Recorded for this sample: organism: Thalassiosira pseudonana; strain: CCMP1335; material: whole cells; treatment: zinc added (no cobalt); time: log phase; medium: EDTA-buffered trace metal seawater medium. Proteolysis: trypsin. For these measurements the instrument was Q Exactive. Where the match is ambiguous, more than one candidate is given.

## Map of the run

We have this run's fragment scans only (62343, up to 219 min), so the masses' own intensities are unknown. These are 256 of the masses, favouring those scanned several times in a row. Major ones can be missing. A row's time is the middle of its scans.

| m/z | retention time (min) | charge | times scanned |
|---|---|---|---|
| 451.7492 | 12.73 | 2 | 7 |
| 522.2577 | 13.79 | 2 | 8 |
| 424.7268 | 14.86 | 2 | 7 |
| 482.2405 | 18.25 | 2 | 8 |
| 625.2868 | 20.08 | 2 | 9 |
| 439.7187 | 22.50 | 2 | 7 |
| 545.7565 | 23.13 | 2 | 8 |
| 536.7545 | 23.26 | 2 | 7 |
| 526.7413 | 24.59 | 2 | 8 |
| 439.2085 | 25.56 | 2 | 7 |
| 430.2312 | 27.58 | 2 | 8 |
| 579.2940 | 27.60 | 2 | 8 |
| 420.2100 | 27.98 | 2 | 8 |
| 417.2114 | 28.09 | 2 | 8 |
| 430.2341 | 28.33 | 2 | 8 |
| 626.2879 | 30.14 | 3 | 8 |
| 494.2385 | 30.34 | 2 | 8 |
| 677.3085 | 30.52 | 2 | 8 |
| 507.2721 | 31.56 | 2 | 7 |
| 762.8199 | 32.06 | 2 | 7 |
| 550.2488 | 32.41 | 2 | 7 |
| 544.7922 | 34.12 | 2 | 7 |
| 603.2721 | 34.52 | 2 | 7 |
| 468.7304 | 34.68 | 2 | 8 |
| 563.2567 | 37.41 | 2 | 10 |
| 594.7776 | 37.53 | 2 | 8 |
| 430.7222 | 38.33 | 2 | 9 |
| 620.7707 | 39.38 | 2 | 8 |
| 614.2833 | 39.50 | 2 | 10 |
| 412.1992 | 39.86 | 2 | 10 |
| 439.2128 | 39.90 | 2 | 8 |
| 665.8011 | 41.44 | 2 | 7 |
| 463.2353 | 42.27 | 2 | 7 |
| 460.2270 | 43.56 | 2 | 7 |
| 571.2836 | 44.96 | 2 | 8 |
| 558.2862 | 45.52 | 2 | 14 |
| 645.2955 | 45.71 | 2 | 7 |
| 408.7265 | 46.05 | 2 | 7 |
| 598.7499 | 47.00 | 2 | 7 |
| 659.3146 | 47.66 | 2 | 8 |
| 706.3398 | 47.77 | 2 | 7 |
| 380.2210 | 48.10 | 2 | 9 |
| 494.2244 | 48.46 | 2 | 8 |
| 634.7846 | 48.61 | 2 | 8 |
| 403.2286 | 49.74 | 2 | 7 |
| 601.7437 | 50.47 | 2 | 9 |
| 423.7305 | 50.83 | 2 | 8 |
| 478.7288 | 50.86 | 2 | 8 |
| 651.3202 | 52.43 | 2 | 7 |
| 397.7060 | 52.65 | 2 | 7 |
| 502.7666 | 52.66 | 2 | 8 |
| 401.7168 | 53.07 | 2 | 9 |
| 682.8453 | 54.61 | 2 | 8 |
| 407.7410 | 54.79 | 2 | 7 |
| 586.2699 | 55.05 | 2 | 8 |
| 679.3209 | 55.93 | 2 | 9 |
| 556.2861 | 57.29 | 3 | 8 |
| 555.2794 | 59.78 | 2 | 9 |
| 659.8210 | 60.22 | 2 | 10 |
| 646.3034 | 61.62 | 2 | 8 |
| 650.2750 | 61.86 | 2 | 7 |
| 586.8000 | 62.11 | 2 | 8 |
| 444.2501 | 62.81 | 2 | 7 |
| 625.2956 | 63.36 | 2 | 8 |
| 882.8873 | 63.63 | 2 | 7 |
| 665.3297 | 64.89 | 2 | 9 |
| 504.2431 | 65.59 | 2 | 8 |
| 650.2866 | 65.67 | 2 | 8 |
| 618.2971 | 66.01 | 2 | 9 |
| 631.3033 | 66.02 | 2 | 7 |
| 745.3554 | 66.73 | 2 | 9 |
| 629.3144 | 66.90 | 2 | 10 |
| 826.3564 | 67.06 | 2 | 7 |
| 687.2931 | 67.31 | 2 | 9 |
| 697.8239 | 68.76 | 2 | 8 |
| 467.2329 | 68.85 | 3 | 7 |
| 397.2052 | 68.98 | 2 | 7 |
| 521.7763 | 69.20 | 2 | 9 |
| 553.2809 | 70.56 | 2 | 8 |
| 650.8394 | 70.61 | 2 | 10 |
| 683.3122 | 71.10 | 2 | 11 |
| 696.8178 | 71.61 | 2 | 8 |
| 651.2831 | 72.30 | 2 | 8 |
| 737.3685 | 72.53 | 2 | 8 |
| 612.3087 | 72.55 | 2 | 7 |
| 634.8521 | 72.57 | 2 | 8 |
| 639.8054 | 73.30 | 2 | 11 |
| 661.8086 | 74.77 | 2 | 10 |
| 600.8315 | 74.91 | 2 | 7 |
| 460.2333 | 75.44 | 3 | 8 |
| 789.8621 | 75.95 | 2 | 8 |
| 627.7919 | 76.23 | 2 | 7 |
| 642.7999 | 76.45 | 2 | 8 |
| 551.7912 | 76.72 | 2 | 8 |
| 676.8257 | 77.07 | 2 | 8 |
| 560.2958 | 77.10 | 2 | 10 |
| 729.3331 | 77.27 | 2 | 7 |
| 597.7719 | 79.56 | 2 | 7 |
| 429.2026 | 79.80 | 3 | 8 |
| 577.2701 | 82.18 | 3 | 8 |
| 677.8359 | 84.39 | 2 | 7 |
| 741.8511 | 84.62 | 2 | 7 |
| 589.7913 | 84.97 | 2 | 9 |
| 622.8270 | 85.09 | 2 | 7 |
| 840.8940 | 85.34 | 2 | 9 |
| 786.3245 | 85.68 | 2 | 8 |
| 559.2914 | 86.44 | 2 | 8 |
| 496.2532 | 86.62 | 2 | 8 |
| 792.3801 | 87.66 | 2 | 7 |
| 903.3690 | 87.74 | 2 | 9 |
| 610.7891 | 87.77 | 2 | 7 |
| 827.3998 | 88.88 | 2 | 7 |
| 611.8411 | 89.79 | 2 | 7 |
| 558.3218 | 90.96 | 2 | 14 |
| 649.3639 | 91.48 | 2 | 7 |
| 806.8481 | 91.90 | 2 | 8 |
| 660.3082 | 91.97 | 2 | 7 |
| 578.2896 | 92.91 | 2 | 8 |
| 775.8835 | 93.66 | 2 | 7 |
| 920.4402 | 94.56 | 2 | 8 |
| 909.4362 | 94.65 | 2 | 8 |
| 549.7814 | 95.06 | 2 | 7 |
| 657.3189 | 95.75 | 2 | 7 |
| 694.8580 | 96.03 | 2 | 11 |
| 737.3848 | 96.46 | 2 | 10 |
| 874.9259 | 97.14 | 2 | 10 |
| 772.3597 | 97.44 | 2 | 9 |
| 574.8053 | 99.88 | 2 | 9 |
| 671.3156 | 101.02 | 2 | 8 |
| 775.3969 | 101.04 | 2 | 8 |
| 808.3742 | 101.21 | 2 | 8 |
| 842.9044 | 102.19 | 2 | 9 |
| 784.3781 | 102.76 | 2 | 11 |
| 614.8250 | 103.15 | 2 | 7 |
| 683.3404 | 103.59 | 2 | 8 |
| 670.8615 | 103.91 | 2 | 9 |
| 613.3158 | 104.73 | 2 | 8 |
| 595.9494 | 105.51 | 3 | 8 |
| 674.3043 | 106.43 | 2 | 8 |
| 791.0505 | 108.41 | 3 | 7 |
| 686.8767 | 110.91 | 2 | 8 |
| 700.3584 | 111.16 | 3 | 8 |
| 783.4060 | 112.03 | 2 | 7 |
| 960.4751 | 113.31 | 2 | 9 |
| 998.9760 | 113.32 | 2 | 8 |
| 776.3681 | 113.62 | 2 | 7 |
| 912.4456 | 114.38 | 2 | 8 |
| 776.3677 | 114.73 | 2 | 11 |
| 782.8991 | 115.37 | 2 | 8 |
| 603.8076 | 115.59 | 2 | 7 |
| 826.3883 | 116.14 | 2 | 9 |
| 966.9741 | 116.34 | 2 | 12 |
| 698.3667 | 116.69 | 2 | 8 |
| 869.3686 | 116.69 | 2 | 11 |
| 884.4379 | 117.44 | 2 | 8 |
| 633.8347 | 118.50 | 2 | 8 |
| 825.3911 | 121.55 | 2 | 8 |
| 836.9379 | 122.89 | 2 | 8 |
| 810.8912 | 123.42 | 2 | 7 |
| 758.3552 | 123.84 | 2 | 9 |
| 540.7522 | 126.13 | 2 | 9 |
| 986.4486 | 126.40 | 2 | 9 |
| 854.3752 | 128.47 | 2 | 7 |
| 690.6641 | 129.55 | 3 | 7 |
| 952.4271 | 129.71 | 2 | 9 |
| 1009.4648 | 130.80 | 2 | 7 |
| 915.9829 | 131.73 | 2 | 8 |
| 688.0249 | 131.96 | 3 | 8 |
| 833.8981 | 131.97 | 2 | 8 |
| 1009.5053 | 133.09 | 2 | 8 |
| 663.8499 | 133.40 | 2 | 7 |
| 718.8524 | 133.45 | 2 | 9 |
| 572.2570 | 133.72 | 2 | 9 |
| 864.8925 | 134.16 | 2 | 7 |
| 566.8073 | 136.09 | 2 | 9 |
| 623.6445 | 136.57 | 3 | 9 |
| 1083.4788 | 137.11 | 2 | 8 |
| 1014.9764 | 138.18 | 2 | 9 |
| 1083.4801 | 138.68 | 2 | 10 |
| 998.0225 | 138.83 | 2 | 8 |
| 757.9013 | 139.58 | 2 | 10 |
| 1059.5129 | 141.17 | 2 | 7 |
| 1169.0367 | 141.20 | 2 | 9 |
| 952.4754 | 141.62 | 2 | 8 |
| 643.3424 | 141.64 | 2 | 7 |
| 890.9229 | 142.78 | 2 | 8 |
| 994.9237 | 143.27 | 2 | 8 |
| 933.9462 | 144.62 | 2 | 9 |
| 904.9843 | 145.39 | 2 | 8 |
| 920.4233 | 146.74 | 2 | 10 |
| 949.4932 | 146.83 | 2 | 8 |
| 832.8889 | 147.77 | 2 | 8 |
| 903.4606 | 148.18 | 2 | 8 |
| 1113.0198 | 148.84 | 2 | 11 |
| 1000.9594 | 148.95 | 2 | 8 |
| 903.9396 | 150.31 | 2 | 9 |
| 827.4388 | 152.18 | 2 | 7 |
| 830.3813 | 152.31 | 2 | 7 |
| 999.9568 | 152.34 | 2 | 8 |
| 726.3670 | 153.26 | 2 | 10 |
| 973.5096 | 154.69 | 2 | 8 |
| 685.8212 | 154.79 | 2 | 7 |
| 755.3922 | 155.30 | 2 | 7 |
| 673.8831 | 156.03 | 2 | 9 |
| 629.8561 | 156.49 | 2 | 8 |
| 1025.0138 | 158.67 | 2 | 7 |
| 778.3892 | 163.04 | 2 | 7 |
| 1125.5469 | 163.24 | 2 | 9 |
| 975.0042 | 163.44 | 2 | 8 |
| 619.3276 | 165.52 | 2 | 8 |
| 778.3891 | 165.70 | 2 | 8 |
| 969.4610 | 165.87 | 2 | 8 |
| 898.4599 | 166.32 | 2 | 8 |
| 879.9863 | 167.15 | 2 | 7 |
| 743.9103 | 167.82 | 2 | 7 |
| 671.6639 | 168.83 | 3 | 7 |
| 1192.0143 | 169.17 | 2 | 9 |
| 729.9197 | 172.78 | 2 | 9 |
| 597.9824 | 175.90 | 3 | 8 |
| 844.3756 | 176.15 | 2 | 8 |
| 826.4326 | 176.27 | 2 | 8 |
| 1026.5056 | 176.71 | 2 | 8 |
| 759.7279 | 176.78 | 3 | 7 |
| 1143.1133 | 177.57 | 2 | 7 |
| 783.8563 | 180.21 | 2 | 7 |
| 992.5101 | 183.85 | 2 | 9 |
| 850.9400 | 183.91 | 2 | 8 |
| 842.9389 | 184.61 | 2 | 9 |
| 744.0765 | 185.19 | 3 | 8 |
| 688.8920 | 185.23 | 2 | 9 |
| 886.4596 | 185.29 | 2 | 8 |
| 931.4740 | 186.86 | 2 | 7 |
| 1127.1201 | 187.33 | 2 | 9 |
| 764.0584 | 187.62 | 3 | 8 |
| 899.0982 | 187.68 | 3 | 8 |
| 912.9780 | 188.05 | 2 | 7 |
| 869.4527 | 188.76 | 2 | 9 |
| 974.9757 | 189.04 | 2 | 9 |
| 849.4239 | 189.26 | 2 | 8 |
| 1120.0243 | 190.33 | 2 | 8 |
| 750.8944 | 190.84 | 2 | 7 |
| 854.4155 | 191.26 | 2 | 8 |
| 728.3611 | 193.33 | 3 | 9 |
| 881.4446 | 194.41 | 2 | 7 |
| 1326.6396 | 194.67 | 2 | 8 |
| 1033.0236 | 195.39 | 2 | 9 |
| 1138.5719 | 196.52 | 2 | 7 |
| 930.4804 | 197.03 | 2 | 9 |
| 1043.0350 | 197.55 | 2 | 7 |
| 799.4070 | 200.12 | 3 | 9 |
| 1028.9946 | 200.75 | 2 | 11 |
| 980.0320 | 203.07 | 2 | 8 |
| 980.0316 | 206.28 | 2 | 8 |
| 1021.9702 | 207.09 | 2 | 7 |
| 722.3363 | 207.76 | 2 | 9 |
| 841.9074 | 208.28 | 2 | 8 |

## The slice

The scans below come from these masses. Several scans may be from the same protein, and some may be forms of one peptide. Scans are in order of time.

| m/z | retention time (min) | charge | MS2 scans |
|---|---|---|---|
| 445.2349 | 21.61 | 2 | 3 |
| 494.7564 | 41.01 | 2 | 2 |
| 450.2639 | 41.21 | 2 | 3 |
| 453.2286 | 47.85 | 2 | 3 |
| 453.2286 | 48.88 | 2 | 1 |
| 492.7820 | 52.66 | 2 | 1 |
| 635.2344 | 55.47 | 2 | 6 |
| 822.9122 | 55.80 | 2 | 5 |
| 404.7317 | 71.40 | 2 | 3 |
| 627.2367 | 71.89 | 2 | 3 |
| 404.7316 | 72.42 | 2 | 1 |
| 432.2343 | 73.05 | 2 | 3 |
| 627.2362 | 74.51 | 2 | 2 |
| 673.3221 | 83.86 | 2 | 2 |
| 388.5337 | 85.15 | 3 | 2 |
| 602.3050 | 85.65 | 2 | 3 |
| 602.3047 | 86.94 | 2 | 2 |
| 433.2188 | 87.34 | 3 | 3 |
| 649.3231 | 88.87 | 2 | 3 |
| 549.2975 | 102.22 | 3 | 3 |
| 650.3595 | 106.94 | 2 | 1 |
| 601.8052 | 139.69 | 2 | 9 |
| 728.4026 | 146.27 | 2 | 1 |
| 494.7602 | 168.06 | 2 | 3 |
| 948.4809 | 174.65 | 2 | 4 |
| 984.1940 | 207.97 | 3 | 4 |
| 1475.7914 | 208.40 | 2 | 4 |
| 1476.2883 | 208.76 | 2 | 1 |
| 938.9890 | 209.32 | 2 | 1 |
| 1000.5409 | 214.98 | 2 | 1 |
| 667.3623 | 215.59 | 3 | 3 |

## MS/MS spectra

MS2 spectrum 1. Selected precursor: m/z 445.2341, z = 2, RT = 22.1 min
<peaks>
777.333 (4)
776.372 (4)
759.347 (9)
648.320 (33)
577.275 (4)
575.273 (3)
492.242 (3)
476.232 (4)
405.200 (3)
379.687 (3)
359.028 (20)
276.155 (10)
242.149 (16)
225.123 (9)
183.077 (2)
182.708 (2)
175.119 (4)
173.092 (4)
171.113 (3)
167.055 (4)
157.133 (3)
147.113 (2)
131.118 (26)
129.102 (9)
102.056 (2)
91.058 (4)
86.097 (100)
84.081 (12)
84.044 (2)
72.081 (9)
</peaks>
Peak labels:
147.113,y1+
276.155,y2+
405.200,y3+
476.232,y4+
577.275,y5+
648.320,y6+
776.372,y7+
242.149,b2+
129.102,y1-H2O+
759.347,y7-NH3+
379.687,y7-H2O++
225.123,b2-NH3+
173.092,AT internal
84.044,E-H2O immonium
84.081,K-NH3 immonium
86.097,L/I immonium
102.056,E immonium
Shortlist:
#1 LQATAEEK	99%

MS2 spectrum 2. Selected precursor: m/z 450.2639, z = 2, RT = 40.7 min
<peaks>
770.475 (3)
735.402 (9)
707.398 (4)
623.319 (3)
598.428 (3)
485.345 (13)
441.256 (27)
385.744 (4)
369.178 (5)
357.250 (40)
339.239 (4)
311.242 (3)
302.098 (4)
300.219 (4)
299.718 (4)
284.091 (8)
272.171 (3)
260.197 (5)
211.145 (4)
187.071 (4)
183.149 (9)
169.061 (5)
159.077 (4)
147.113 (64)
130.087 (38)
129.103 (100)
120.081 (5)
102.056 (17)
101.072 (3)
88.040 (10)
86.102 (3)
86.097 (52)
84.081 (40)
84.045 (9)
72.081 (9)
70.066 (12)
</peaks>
Peak labels:
147.113,y1+
260.197,y2+
357.250,y3+
485.345,y4+
598.428,y5+
299.718,y5++
770.475,y7+
385.744,y7++
187.071,b2+
302.098,b3+
129.103,y1-H2O+
130.087,y1-NH3+
339.239,y3-H2O+
169.061,b2-H2O+
284.091,b3-H2O+
735.402,b7-H2O+
102.056,a1+
159.077,a2+
441.256,p-H2O++
183.149,PI-CO internal
211.145,PI internal
70.066,P immonium
84.045,E-H2O immonium
84.081,K-NH3 immonium
86.097,L/I immonium
88.040,D immonium
Shortlist:
#1 EGDLKPIK	99%

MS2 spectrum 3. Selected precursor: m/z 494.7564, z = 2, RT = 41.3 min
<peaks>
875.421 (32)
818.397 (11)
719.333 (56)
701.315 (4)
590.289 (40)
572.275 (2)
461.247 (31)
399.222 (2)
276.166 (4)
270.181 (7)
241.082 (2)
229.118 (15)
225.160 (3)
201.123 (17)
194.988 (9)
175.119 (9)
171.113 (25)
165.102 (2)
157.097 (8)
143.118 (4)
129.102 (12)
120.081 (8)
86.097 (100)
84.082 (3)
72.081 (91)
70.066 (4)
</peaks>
Peak labels:
175.119,y1+
276.166,y2+
461.247,y4+
590.289,y5+
719.333,y6+
818.397,y7+
875.421,y8+
171.113,b2+
270.181,b3+
399.222,b4+
572.275,y5-H2O+
701.315,y6-H2O+
143.118,a2+
129.102,GV-CO internal
157.097,GV internal
201.123,VE-CO internal
229.118,VE internal
72.081,V immonium
86.097,L/I immonium
Shortlist:
#1 LGVEEGQTR	99%

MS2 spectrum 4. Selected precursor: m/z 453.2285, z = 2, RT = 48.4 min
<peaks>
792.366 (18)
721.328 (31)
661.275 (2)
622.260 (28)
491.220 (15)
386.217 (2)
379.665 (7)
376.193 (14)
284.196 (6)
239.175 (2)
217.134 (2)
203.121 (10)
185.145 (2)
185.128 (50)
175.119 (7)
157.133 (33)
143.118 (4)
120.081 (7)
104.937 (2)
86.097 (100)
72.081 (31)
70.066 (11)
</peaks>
Peak labels:
175.119,y1+
376.193,y3+
491.220,y4+
622.260,y5+
721.328,y6+
792.366,y7+
185.128,b2+
284.196,b3+
157.133,a2+
72.081,V immonium
86.097,L/I immonium
Shortlist:
#1 IAVMDSNR	99%

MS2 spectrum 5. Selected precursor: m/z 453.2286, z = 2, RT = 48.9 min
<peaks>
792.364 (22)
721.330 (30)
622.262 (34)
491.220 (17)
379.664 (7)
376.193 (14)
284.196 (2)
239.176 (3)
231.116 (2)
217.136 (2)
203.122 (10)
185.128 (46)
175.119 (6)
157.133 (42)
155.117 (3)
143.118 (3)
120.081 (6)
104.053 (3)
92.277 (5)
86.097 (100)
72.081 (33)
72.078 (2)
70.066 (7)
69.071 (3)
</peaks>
The same precursor as scan 4. Shared peaks include that scan's b2+, b3+, y1+, y3+, y4+, y5+, y6+ and y7+.
Peak labels:
175.119,y1+
376.193,y3+
491.220,y4+
622.262,y5+
721.330,y6+
792.364,y7+
185.128,b2+
284.196,b3+
157.133,a2+
203.122,VM-CO internal
231.116,VM internal
72.081,V immonium
86.097,L/I immonium
104.053,M immonium
Shortlist:
#1 IAVMDSNR	99%

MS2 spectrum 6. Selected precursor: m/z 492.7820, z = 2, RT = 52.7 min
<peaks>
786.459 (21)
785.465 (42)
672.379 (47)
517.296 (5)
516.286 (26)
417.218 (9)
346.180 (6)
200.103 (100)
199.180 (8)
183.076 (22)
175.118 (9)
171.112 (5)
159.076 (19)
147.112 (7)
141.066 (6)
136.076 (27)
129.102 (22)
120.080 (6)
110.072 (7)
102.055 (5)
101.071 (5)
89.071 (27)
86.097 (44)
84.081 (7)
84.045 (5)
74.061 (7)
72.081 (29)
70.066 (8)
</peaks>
Peak labels:
175.118,y1+
346.180,y4+
417.218,y5+
516.286,y6+
672.379,y8+
785.465,y9+
200.103,b2+
183.076,b2-NH3+
171.112,IG internal
72.081,V immonium
84.045,Q-NH3 immonium
86.097,L/I immonium
101.071,Q immonium
Shortlist:
#1 AQIGVVAGGGR	99%

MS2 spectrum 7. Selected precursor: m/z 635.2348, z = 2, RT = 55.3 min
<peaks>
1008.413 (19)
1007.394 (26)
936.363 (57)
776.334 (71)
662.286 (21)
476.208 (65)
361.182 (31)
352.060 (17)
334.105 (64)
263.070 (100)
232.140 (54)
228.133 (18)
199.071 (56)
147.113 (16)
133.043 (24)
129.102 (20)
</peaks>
Peak labels:
232.140,y2+
361.182,y3+
476.208,y4+
662.286,y5+
776.334,y6+
936.363,y7+
1007.394,y8+
263.070,b2+
334.105,b3+
199.071,b2-CH4SO+
133.043,C(cam) immonium
Shortlist:
#1 M[Oxidation]DAC[Carbamidomethyl]NWDEGR	99%

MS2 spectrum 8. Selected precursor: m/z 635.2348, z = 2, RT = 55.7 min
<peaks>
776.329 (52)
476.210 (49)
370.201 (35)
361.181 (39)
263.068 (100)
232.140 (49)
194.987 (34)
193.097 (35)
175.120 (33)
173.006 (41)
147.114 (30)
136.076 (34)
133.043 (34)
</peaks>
The same precursor as scan 7 and at about the same time. The peaks in common include that scan's b2+, y2+, y3+, y4+ and y6+.
Peak labels:
175.120,y1+
232.140,y2+
361.181,y3+
476.210,y4+
776.329,y6+
263.068,b2+
133.043,C(cam) immonium
Shortlist:
#1 M[Oxidation]DAC[Carbamidomethyl]NWDEGR	99%

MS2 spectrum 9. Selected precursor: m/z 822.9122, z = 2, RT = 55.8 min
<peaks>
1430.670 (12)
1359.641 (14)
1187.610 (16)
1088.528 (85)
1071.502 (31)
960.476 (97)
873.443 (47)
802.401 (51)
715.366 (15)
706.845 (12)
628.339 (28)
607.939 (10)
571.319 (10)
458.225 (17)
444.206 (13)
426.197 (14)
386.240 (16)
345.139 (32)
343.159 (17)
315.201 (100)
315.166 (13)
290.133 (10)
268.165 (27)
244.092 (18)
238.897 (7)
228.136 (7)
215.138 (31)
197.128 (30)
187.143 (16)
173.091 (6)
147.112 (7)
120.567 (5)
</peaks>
Peak labels:
147.112,y1+
315.201,y3+
386.240,y4+
571.319,y7+
628.339,y8+
715.366,y9+
802.401,y10+
873.443,y11+
960.476,y12+
1088.528,y13+
1187.610,y14+
1359.641,y16+
1430.670,y17+
215.138,b2+
458.225,b5+
1071.502,y13-NH3+
706.845,y17-H2O++
197.128,b2-H2O+
268.165,b3-H2O+
187.143,a2+
173.091,TA internal
228.136,VQ internal
244.092,AGD internal
315.166,VQS internal
343.159,DVQ internal
345.139,TAGD internal
Shortlist:
#1 ITAGDVQSASSGGGAAPAK	99%

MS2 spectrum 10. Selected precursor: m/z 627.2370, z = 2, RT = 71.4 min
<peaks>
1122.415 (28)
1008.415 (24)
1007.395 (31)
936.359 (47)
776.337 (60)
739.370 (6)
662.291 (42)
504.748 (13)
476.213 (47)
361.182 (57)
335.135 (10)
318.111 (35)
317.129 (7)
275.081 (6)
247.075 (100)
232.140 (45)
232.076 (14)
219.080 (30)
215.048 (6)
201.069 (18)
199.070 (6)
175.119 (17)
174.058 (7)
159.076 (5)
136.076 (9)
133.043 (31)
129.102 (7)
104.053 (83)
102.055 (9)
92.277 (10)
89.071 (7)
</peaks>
Relative to scan 7, the neutral mass is about 16.00 Da lighter. Shared peaks include that scan's y2+, y3+, y4+, y5+, y6+, y7+ and y8+. Shifted by that mass: that scan's b2+ to 247.075, b3+ to 318.111.
Peak labels:
175.119,y1+
232.140,y2+
361.182,y3+
476.213,y4+
662.291,y5+
776.337,y6+
936.359,y7+
1007.395,y8+
1122.415,y9+
247.075,b2+
318.111,b3+
219.080,a2+
232.076,AC[Carbamidomethyl] internal
275.081,C[Carbamidomethyl]N internal
102.055,E immonium
104.053,M immonium
133.043,C(cam) immonium
Shortlist:
#1 MDAC[Carbamidomethyl]NWDEGR	99%

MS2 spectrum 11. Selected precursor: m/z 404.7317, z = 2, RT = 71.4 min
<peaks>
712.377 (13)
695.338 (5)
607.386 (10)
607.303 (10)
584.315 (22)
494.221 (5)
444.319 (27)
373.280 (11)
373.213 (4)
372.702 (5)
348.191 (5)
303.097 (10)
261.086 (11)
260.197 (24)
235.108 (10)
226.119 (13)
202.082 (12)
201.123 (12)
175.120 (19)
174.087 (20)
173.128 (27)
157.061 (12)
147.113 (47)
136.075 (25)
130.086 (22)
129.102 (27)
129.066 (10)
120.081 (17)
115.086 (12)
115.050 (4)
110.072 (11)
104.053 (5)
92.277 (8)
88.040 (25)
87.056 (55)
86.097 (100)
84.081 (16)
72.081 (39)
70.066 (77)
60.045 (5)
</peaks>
Peak labels:
147.113,y1+
260.197,y2+
373.280,y3+
444.319,y4+
607.386,y5+
202.082,b2+
129.102,y1-H2O+
130.086,y1-NH3+
87.056,a1+
174.087,a2+
235.108,YA internal
348.191,YAL internal
60.045,S immonium
84.081,K-NH3 immonium
86.097,L/I immonium
136.075,Y immonium
Shortlist:
#1 NSYALIK	85%

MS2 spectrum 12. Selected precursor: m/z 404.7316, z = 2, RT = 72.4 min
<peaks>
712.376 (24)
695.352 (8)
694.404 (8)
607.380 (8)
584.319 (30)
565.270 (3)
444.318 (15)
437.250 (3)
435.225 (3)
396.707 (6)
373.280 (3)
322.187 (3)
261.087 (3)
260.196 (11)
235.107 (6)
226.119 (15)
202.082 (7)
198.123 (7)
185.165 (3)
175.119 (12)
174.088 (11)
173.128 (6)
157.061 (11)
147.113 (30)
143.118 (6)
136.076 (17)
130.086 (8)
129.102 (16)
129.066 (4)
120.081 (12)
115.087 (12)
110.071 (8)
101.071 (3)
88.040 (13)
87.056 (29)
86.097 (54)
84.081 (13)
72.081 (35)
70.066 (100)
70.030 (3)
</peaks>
Same precursor as scan 11. The peaks in common include scan 11's b2+, y1+, y2+, y3+, y4+ and y5+.
Peak labels:
147.113,y1+
260.196,y2+
373.280,y3+
444.318,y4+
607.380,y5+
202.082,b2+
129.102,y1-H2O+
130.086,y1-NH3+
87.056,a1+
174.088,a2+
435.225,SYAL internal
84.081,K-NH3 immonium
86.097,L/I immonium
136.076,Y immonium
Shortlist:
#1 NSYALIK	95%

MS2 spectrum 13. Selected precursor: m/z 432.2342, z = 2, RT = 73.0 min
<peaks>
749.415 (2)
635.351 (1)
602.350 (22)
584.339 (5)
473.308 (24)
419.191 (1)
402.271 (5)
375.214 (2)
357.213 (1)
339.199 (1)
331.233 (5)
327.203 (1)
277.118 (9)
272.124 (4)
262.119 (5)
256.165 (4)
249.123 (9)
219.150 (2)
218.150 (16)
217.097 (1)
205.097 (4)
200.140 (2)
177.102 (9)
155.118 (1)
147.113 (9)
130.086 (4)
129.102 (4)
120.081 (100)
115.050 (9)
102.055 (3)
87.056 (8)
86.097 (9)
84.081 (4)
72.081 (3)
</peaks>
Peak labels:
147.113,y1+
218.150,y2+
331.233,y3+
402.271,y4+
473.308,y5+
602.350,y6+
749.415,y7+
375.214,y7++
115.050,b2+
262.119,b3+
129.102,y1-H2O+
130.086,y1-NH3+
200.140,y2-H2O+
584.339,y6-H2O+
87.056,a2+
177.102,GF-CO internal
205.097,GF internal
249.123,FE-CO internal
256.165,AAI internal
272.124,EAA internal
277.118,FE internal
327.203,AAIA internal
419.191,FEAA internal
84.081,K-NH3 immonium
86.097,L/I immonium
102.055,E immonium
120.081,F immonium
Shortlist:
#1 GGFEAAIAK	99%

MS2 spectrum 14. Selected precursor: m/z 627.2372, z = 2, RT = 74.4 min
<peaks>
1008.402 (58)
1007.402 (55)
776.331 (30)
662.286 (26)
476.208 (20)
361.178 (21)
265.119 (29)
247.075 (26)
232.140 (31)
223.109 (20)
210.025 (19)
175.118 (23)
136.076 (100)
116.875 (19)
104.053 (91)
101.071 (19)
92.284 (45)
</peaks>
The same precursor as scan 10, but 3 min later. Shared peaks include that scan's b2+, y1+, y2+, y3+, y4+, y5+, y6+ and y8+.
Peak labels:
175.118,y1+
232.140,y2+
361.178,y3+
476.208,y4+
662.286,y5+
776.331,y6+
1007.402,y8+
247.075,b2+
104.053,M immonium
1008.402,y8+ isotope
Shortlist:
#1 MDAC[Carbamidomethyl]NWDEGR	99%

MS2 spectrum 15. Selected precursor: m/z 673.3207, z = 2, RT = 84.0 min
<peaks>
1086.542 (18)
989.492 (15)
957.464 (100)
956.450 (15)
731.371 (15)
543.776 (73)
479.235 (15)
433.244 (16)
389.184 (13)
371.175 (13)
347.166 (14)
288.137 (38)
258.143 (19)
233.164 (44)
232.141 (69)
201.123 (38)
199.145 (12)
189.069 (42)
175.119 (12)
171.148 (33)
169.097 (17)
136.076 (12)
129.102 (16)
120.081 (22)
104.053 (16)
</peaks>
Peak labels: none made
Shortlist: unidentified

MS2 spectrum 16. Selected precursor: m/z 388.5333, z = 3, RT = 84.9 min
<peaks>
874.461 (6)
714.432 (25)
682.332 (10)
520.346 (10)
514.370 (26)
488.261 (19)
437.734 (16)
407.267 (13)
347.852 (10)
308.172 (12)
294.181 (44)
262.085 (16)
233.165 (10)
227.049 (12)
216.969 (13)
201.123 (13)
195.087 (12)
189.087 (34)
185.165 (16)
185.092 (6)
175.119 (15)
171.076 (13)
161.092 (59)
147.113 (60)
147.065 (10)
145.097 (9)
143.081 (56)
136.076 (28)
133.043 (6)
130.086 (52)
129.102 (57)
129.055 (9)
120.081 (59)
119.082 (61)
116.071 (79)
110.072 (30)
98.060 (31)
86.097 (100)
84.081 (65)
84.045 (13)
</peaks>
Peak labels:
147.113,y1+
294.181,y2+
407.267,y3+
520.346,y4+
714.432,y6+
874.461,y7+
437.734,y7++
488.261,y8++
189.087,b2+
129.102,y1-H2O+
130.086,y1-NH3+
171.076,b2-H2O+
161.092,a2+
195.087,GH internal
262.085,TC[Carbamidomethyl] internal
308.172,GHL internal
84.081,K-NH3 immonium
86.097,L/I immonium
110.072,H immonium
120.081,F immonium
133.043,C(cam) immonium
Shortlist:
#1 STTC[Carbamidomethyl]GHLIFK	99%

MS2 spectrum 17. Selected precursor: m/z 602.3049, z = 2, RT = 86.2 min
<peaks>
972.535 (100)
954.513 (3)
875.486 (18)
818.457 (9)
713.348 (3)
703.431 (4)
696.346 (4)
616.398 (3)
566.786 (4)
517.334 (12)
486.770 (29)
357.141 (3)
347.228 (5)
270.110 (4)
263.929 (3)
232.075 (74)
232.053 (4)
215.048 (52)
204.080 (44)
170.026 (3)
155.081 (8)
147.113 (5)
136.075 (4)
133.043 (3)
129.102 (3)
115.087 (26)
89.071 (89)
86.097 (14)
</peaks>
Peak labels:
147.113,y1+
347.228,y3+
517.334,y5+
616.398,y6+
703.431,y7+
818.457,y8+
875.486,y9+
972.535,y10+
486.770,y10++
566.786,y11++
232.075,b2+
129.102,y1-H2O+
204.080,a2+
155.081,PG internal
270.110,PGD internal
357.141,PGDS internal
86.097,L/I immonium
133.043,C(cam) immonium
Shortlist:
#1 AC[Carbamidomethyl]PGDSVGLSIK	99%

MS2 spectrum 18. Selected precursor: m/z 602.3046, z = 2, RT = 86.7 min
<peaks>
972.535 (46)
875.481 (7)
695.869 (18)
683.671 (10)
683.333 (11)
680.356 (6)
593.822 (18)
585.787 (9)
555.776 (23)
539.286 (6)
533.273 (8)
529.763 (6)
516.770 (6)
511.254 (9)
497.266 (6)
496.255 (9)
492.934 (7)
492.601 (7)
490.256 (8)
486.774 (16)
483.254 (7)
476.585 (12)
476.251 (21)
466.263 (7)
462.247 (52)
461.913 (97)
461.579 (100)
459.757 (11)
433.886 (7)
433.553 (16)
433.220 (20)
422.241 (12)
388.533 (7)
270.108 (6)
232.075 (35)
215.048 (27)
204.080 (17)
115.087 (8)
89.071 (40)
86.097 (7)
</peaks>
The same precursor as scan 17. Recurring here: that scan's b2+, y9+, y10+ and y10++.
Peak labels:
875.481,y9+
972.535,y10+
486.774,y10++
232.075,b2+
204.080,a2+
86.097,L/I immonium
Shortlist:
#1 AC[Carbamidomethyl]PGDSVGLSIK	60%

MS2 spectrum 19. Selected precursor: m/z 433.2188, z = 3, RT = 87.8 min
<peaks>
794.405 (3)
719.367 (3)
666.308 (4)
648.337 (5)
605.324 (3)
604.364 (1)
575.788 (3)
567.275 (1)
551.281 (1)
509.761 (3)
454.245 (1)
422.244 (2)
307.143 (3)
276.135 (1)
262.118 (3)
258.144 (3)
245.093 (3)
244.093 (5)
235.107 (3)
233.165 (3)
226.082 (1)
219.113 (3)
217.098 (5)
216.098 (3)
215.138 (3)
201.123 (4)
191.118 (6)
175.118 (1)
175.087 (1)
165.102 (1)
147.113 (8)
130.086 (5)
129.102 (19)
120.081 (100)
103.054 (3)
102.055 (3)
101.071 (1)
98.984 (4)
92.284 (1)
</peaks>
Peak labels:
147.113,y1+
422.244,y3+
551.281,y4+
666.308,y5+
794.405,y6+
454.245,y7++
575.788,y9++
262.118,b2+
129.102,y1-H2O+
130.086,y1-NH3+
258.144,y2-NH3+
509.761,y8-H2O++
245.093,b2-NH3+
216.098,NE-CO internal
226.082,NE-H2O internal
244.093,NE internal
276.135,FQ internal
101.071,Q immonium
102.055,E immonium
120.081,F immonium
Shortlist:
#1 FNEIKDEFQK	99%

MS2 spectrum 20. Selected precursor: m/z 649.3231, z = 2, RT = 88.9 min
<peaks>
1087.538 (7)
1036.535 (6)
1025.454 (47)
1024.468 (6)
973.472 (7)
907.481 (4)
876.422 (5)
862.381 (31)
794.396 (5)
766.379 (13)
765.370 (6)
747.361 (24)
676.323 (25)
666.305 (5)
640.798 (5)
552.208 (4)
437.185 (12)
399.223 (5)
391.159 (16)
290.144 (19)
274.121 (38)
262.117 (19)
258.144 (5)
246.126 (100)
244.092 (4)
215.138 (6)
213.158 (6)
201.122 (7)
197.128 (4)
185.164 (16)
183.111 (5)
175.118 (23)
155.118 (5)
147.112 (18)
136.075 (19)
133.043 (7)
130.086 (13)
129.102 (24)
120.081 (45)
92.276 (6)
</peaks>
Same neutral mass as scan 19, in a different charge state. Recurring here: scan 19's b2+, y1+, y5+ and y6+.
Peak labels:
147.112,y1+
666.305,y5+
794.396,y6+
907.481,y7+
1036.535,y8+
262.117,b2+
391.159,b3+
747.361,b6+
129.102,y1-H2O+
130.086,y1-NH3+
258.144,y2-NH3+
120.081,F immonium
Shortlist:
#1 FNEIKDEFQK	99%
Apparently also in the isolation window: C[Carbamidomethyl]LYDAGTLDDR, 2+, precursor 649.78. Ions: y1+ 175.118, b2+ 274.121, y2+ 290.144, b3+ 437.185, b4+ 552.208, y6+ 676.323, y8+ 862.381

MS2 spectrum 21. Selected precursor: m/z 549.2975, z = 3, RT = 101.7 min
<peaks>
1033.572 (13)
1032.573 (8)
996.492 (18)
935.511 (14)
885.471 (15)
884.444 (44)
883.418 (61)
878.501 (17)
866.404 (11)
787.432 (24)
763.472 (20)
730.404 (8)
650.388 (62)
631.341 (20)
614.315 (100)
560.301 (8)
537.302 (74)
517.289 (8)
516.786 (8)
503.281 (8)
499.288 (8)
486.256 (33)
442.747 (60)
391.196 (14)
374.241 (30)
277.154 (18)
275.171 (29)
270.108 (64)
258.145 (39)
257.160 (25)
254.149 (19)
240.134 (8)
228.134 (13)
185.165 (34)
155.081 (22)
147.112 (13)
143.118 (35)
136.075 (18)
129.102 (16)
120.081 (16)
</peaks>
Peak labels:
147.112,y1+
275.171,y2+
374.241,y3+
537.302,y4+
650.388,y5+
763.472,y6+
878.501,y7+
935.511,y8+
1032.573,y9+
516.786,y9++
486.256,b4+
614.315,b5+
883.418,b8+
996.492,b9+
129.102,y1-H2O+
257.160,y2-H2O+
258.145,y2-NH3+
155.081,PG internal
228.134,VQ internal
270.108,PGD internal
277.154,IY internal
391.196,YVQ internal
499.288,EK[Methyl]VQ internal
136.075,Y immonium
517.289,y9++ isotope
Shortlist:
#1 DEK[Methyl]VQPGDIIYVQK	35%
#2 D[Methyl]EKVQPGDIIYVQK	30%
#3 DE[Methyl]KVQPGDIIYVQK	20%
The peaks do not settle the modification site.

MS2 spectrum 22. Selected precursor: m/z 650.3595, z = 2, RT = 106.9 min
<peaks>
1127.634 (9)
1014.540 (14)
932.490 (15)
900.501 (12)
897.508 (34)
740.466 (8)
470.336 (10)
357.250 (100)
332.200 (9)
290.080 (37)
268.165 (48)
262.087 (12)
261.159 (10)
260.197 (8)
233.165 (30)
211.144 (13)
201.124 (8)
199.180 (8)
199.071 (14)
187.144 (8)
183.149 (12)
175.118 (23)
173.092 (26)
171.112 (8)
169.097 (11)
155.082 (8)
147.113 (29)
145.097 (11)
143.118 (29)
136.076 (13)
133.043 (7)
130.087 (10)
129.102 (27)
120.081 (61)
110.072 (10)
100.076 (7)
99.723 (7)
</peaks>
Peak labels:
147.113,y1+
260.197,y2+
357.250,y3+
470.336,y4+
740.466,y7+
900.501,y8+
1014.540,y9+
1127.634,y10+
173.092,b2+
129.102,y1-H2O+
130.087,y1-NH3+
155.082,b2-H2O+
268.165,b3-H2O+
145.097,a2+
183.149,LP-CO internal
211.144,LP internal
133.043,C(cam) immonium
Shortlist:
#1 ATLNC[Carbamidomethyl]GNVLPLK	99%

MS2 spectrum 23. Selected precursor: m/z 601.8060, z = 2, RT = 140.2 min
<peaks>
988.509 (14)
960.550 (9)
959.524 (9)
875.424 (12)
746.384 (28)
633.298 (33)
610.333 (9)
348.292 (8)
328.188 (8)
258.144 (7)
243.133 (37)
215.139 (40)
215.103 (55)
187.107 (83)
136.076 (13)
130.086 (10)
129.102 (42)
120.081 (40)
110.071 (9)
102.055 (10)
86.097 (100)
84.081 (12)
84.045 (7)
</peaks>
Peak labels:
633.298,y5+
746.384,y6+
875.424,y7+
988.509,y8+
215.103,b2+
328.188,b3+
129.102,y1-H2O+
130.086,y1-NH3+
187.107,a2+
215.139,LE-CO internal
243.133,LE internal
84.045,E-H2O immonium
84.081,K-NH3 immonium
86.097,L/I immonium
102.055,E immonium
Shortlist:
#1 DVLELGENWK	90%

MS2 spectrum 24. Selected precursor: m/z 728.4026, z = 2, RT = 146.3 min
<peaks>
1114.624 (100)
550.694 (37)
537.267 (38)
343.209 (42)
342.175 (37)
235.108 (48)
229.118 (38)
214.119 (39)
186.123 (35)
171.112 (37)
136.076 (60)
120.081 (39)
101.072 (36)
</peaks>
Peak labels:
343.209,y3+
1114.624,y10+
214.119,b2+
342.175,b3+
186.123,a2+
229.118,ID internal
101.072,Q immonium
120.081,F immonium
Shortlist:
#1 NVQPIFVSIDPAR	90%

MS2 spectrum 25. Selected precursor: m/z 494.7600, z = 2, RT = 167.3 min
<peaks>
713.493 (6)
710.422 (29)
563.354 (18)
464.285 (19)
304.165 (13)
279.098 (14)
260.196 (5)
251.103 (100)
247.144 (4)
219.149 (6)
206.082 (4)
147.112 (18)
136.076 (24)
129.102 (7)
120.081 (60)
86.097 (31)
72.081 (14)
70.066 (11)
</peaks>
Peak labels:
147.112,y1+
260.196,y2+
464.285,y4+
563.354,y5+
710.422,y6+
279.098,b2+
129.102,y1-H2O+
251.103,a2+
219.149,FV-CO internal
247.144,FV internal
304.165,FVG internal
72.081,V immonium
86.097,L/I immonium
120.081,F immonium
136.076,Y immonium
Shortlist:
#1 DYFVGFLK	99%

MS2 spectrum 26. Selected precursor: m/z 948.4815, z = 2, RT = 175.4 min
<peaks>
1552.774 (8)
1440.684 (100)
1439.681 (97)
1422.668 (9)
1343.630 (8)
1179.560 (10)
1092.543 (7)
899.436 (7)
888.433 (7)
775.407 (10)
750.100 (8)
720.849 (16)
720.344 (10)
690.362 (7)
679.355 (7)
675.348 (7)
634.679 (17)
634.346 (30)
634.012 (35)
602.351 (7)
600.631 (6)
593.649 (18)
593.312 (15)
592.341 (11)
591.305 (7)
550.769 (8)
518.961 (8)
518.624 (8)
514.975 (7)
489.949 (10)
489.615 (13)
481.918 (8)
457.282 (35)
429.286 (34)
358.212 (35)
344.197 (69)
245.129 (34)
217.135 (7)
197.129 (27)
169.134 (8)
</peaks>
Peak labels:
602.351,y5+
888.433,y8+
1092.543,y10+
1439.681,y13+
720.344,y13++
1552.774,y14+
197.129,b2+
344.197,b3+
457.282,b4+
1422.668,y13-NH3+
169.134,a2+
429.286,a4+
358.212,PFI internal
720.849,y13++ isotope
1440.684,y13+ isotope
Shortlist:
#1 VPFIPYSGFNGDNLVEK	90%

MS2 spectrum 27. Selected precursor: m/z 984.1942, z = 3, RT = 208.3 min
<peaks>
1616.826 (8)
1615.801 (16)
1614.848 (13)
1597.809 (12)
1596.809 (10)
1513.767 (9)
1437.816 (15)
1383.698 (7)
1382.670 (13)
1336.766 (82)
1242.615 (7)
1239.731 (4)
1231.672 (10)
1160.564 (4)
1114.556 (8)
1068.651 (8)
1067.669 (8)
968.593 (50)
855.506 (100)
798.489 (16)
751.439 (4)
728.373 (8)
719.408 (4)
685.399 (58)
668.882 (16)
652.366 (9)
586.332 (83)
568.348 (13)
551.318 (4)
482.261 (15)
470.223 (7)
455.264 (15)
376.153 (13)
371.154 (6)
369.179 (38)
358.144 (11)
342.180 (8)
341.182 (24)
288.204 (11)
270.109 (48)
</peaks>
Peak labels:
288.204,y2+
586.332,y5+
685.399,y6+
798.489,y7+
855.506,y8+
968.593,y9+
1067.669,y10+
1336.766,y13+
668.882,y13++
1437.816,y14+
719.408,y14++
342.180,b4+
455.264,b5+
568.348,b6+
728.373,b7+
1114.556,b11+
1242.615,b12+
1513.767,b15+
551.318,b6-NH3+
1382.670,b14-H2O+
1596.809,b16-H2O+
1597.809,b16-NH3+
270.109,PGD internal
369.179,PGDV internal
482.261,PGDVI internal
Shortlist:
#1 GVGQIIC[Carbamidomethyl]GTVEQGTLTPGDVIGIVPSNLR	99%

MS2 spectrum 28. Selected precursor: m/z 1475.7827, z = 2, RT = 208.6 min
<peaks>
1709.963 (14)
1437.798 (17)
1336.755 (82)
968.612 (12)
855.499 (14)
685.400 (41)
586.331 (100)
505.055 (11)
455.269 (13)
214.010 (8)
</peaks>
Same neutral mass as scan 27, in a different charge state and at about the same time. The peaks in common include that scan's b5+, y5+, y6+, y8+, y13+ and y14+.
Peak labels:
586.331,y5+
685.400,y6+
855.499,y8+
1336.755,y13+
1437.798,y14+
455.269,b5+
Shortlist:
#1 GVGQIIC[Carbamidomethyl]GTVEQGTLTPGDVIGIVPSNLR	60%

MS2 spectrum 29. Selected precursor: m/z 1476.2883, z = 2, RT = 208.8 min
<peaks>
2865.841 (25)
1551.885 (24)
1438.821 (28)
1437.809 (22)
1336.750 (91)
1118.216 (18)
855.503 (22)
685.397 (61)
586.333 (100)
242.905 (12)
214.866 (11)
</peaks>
Peak labels:
586.333,y5+
685.397,y6+
855.503,y8+
1336.750,y13+
1437.809,y14+
1438.821,y14+ isotope
Shortlist:
#1 GVGQIIC[Carbamidomethyl]GTVEQGTLTPGDVIGIVPSNLR selected as M+1	60%

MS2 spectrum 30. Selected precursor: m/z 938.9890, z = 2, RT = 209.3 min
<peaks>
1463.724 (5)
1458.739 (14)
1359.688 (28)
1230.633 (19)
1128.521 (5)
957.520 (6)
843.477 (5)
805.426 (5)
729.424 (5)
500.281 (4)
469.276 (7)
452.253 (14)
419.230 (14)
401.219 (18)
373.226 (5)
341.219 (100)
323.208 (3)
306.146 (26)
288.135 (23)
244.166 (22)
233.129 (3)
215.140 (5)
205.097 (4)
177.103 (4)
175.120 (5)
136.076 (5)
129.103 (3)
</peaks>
Peak labels:
244.166,y2+
341.219,y3+
469.276,y4+
729.424,y6+
843.477,y7+
957.520,y8+
1230.633,y10+
1359.688,y11+
1458.739,y12+
205.097,b2+
306.146,b3+
419.230,b4+
129.103,y1-H2O+
323.208,y3-H2O+
452.253,y4-NH3+
288.135,b3-H2O+
401.219,b4-H2O+
500.281,b5-H2O+
177.103,a2+
215.140,TL internal
Shortlist:
#1 GFTLVEC[Carbamidomethyl]LNNFIQPPK	99%

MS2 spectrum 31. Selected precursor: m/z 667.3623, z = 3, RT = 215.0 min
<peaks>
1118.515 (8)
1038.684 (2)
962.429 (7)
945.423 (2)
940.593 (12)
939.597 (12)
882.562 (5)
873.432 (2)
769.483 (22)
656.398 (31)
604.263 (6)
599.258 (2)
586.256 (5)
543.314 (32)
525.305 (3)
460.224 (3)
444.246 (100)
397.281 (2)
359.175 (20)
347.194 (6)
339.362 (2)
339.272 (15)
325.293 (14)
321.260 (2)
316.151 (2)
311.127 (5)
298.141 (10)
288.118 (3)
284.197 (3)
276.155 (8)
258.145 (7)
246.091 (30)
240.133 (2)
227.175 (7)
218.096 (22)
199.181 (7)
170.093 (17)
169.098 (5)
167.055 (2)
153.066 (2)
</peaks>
Peak labels:
276.155,y2+
347.194,y3+
444.246,y4+
543.314,y5+
656.398,y6+
769.483,y7+
882.562,y8+
246.091,b2+
359.175,b3+
460.224,b4+
962.429,b10+
1118.515,b12+
258.145,y2-H2O+
525.305,y5-H2O+
218.096,a2+
169.098,PA internal
199.181,LL-CO internal
227.175,LL internal
284.197,GLL internal
288.118,TAD internal
298.141,PAE internal
397.281,GLLL internal
Shortlist:
#1 NMITGSATADVGLLLVPAEK	99%

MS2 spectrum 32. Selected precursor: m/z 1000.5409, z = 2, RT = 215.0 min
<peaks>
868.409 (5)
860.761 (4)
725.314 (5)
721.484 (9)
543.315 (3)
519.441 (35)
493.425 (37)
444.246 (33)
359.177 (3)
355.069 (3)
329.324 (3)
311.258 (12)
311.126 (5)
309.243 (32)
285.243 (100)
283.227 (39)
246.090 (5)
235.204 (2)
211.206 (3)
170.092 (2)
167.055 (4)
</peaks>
The same neutral mass as scan 31, at another charge and at about the same time. Recurring here: that scan's b2+, b3+, y4+ and y5+.
Peak labels:
444.246,y4+
543.315,y5+
246.090,b2+
359.177,b3+
Shortlist:
#1 NMITGSATADVGLLLVPAEK	60%

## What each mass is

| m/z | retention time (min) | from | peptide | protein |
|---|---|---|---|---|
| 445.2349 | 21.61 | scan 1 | LQATAEEK | Translation elongation factor alpha (B8C995) |
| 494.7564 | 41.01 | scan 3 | LGVEEGQTR | Translation elongation factor alpha (B8C995) |
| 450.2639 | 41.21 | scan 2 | EGDLKPIK | Translation elongation factor alpha (B8C995) |
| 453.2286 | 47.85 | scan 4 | IAVMDSNR | Translation elongation factor alpha (B8C995) |
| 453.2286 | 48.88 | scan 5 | IAVMDSNR | Translation elongation factor alpha (B8C995) |
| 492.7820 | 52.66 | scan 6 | AQIGVVAGGGR | RL8 |
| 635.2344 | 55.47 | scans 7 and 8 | M[Oxidation]DAC[Carbamidomethyl]NWDEGR | Translation elongation factor alpha (B8C995) |
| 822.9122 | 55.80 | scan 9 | ITAGDVQSASSGGGAAPAK | Dihydrolipoamide acetyltransferase component of pyruvate dehydrogenase complex (B8C488) |
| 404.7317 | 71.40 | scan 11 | NSYALIK | Calcium/calmodulin-dependent protein kinase II association-domain domain-containing protein (B8CCH0) |
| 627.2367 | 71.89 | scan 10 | MDAC[Carbamidomethyl]NWDEGR | Translation elongation factor alpha (B8C995) |
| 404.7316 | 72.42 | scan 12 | NSYALIK | Calcium/calmodulin-dependent protein kinase II association-domain domain-containing protein (B8CCH0) |
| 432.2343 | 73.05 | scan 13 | GGFEAAIAK | Translation elongation factor alpha (B8C995) |
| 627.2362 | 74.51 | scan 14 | MDAC[Carbamidomethyl]NWDEGR | Translation elongation factor alpha (B8C995) |
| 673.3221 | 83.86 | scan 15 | unassigned | - |
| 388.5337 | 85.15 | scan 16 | STTC[Carbamidomethyl]GHLIFK | Translation elongation factor alpha (B8C995) |
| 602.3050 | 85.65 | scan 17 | AC[Carbamidomethyl]PGDSVGLSIK | Translation elongation factor alpha (B8C995) |
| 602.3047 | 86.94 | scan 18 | AC[Carbamidomethyl]PGDSVGLSIK (uncertain) | Translation elongation factor alpha (B8C995), if the peptide is right |
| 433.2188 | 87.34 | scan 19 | FNEIKDEFQK | Translation elongation factor alpha (B8C995) |
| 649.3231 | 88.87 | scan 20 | FNEIKDEFQK | Translation elongation factor alpha (B8C995) |
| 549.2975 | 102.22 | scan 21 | DEK[Methyl]VQPGDIIYVQK (site uncertain) | Translation elongation factor alpha (B8C995) |
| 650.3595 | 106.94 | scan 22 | ATLNC[Carbamidomethyl]GNVLPLK | RL8 |
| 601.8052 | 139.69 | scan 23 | DVLELGENWK | Dihydrolipoamide acetyltransferase component of pyruvate dehydrogenase complex (B8C488) |
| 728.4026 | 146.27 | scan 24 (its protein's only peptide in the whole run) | NVQPIFVSIDPAR | Thioredoxin domain-containing protein (B8BRP1) (rests on one peptide) |
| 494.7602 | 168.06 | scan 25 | DYFVGFLK | Calcium/calmodulin-dependent protein kinase II association-domain domain-containing protein (B8CCH0) |
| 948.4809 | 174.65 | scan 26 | VPFIPYSGFNGDNLVEK | Translation elongation factor alpha (B8C995) |
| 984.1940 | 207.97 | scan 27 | GVGQIIC[Carbamidomethyl]GTVEQGTLTPGDVIGIVPSNLR | Translation elongation factor alpha (B8C995) |
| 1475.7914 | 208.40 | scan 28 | GVGQIIC[Carbamidomethyl]GTVEQGTLTPGDVIGIVPSNLR (uncertain) | Translation elongation factor alpha (B8C995), if the peptide is right |
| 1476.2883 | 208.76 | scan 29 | GVGQIIC[Carbamidomethyl]GTVEQGTLTPGDVIGIVPSNLR selected as M+1 (uncertain) | Translation elongation factor alpha (B8C995), if the peptide is right |
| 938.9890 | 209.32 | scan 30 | GFTLVEC[Carbamidomethyl]LNNFIQPPK | Translation elongation factor alpha (B8C995) |
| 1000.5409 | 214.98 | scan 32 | NMITGSATADVGLLLVPAEK (uncertain) | Translation elongation factor alpha (B8C995), if the peptide is right |
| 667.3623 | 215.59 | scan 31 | NMITGSATADVGLLLVPAEK | Translation elongation factor alpha (B8C995) |

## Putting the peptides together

- Scans 1, 2, 3, 4, 5, 7, 8, 10, 13, 14, 16, 17, 19, 20, 21, 26, 27, 30 and 31: 14 peptides of Translation elongation factor alpha (THAPSDRAFT_41829, B8C995, Thalassiosira pseudonana). These scans cover residues 20-29, 41-48, 100-128, 133-141, 162-181, 193-209, 231-246, 265-293, 310-321, 326-347 and 433-440 of its 453 residues. Scans 18, 28, 29 and 32 may belong here too.
- Scans 6 and 22: 2 peptides of RL8, ribosomal protein 8 (RL8, B8CCN2, Thalassiosira pseudonana). These scans cover residues 94-105 and 164-174 of its 257 residues.
- Scans 9 and 23: 2 peptides of Dihydrolipoamide acetyltransferase component of pyruvate dehydrogenase complex (THAPSDRAFT_547, B8C488, Thalassiosira pseudonana). These scans cover residues 157-175 and 312-321 of its 426 residues.
- Scans 11, 12 and 25: 2 peptides of Calcium/calmodulin-dependent protein kinase II association-domain domain-containing protein (THAPSDRAFT_264181, B8CCH0, Thalassiosira pseudonana). These scans cover residues 46-60 of its 123 residues.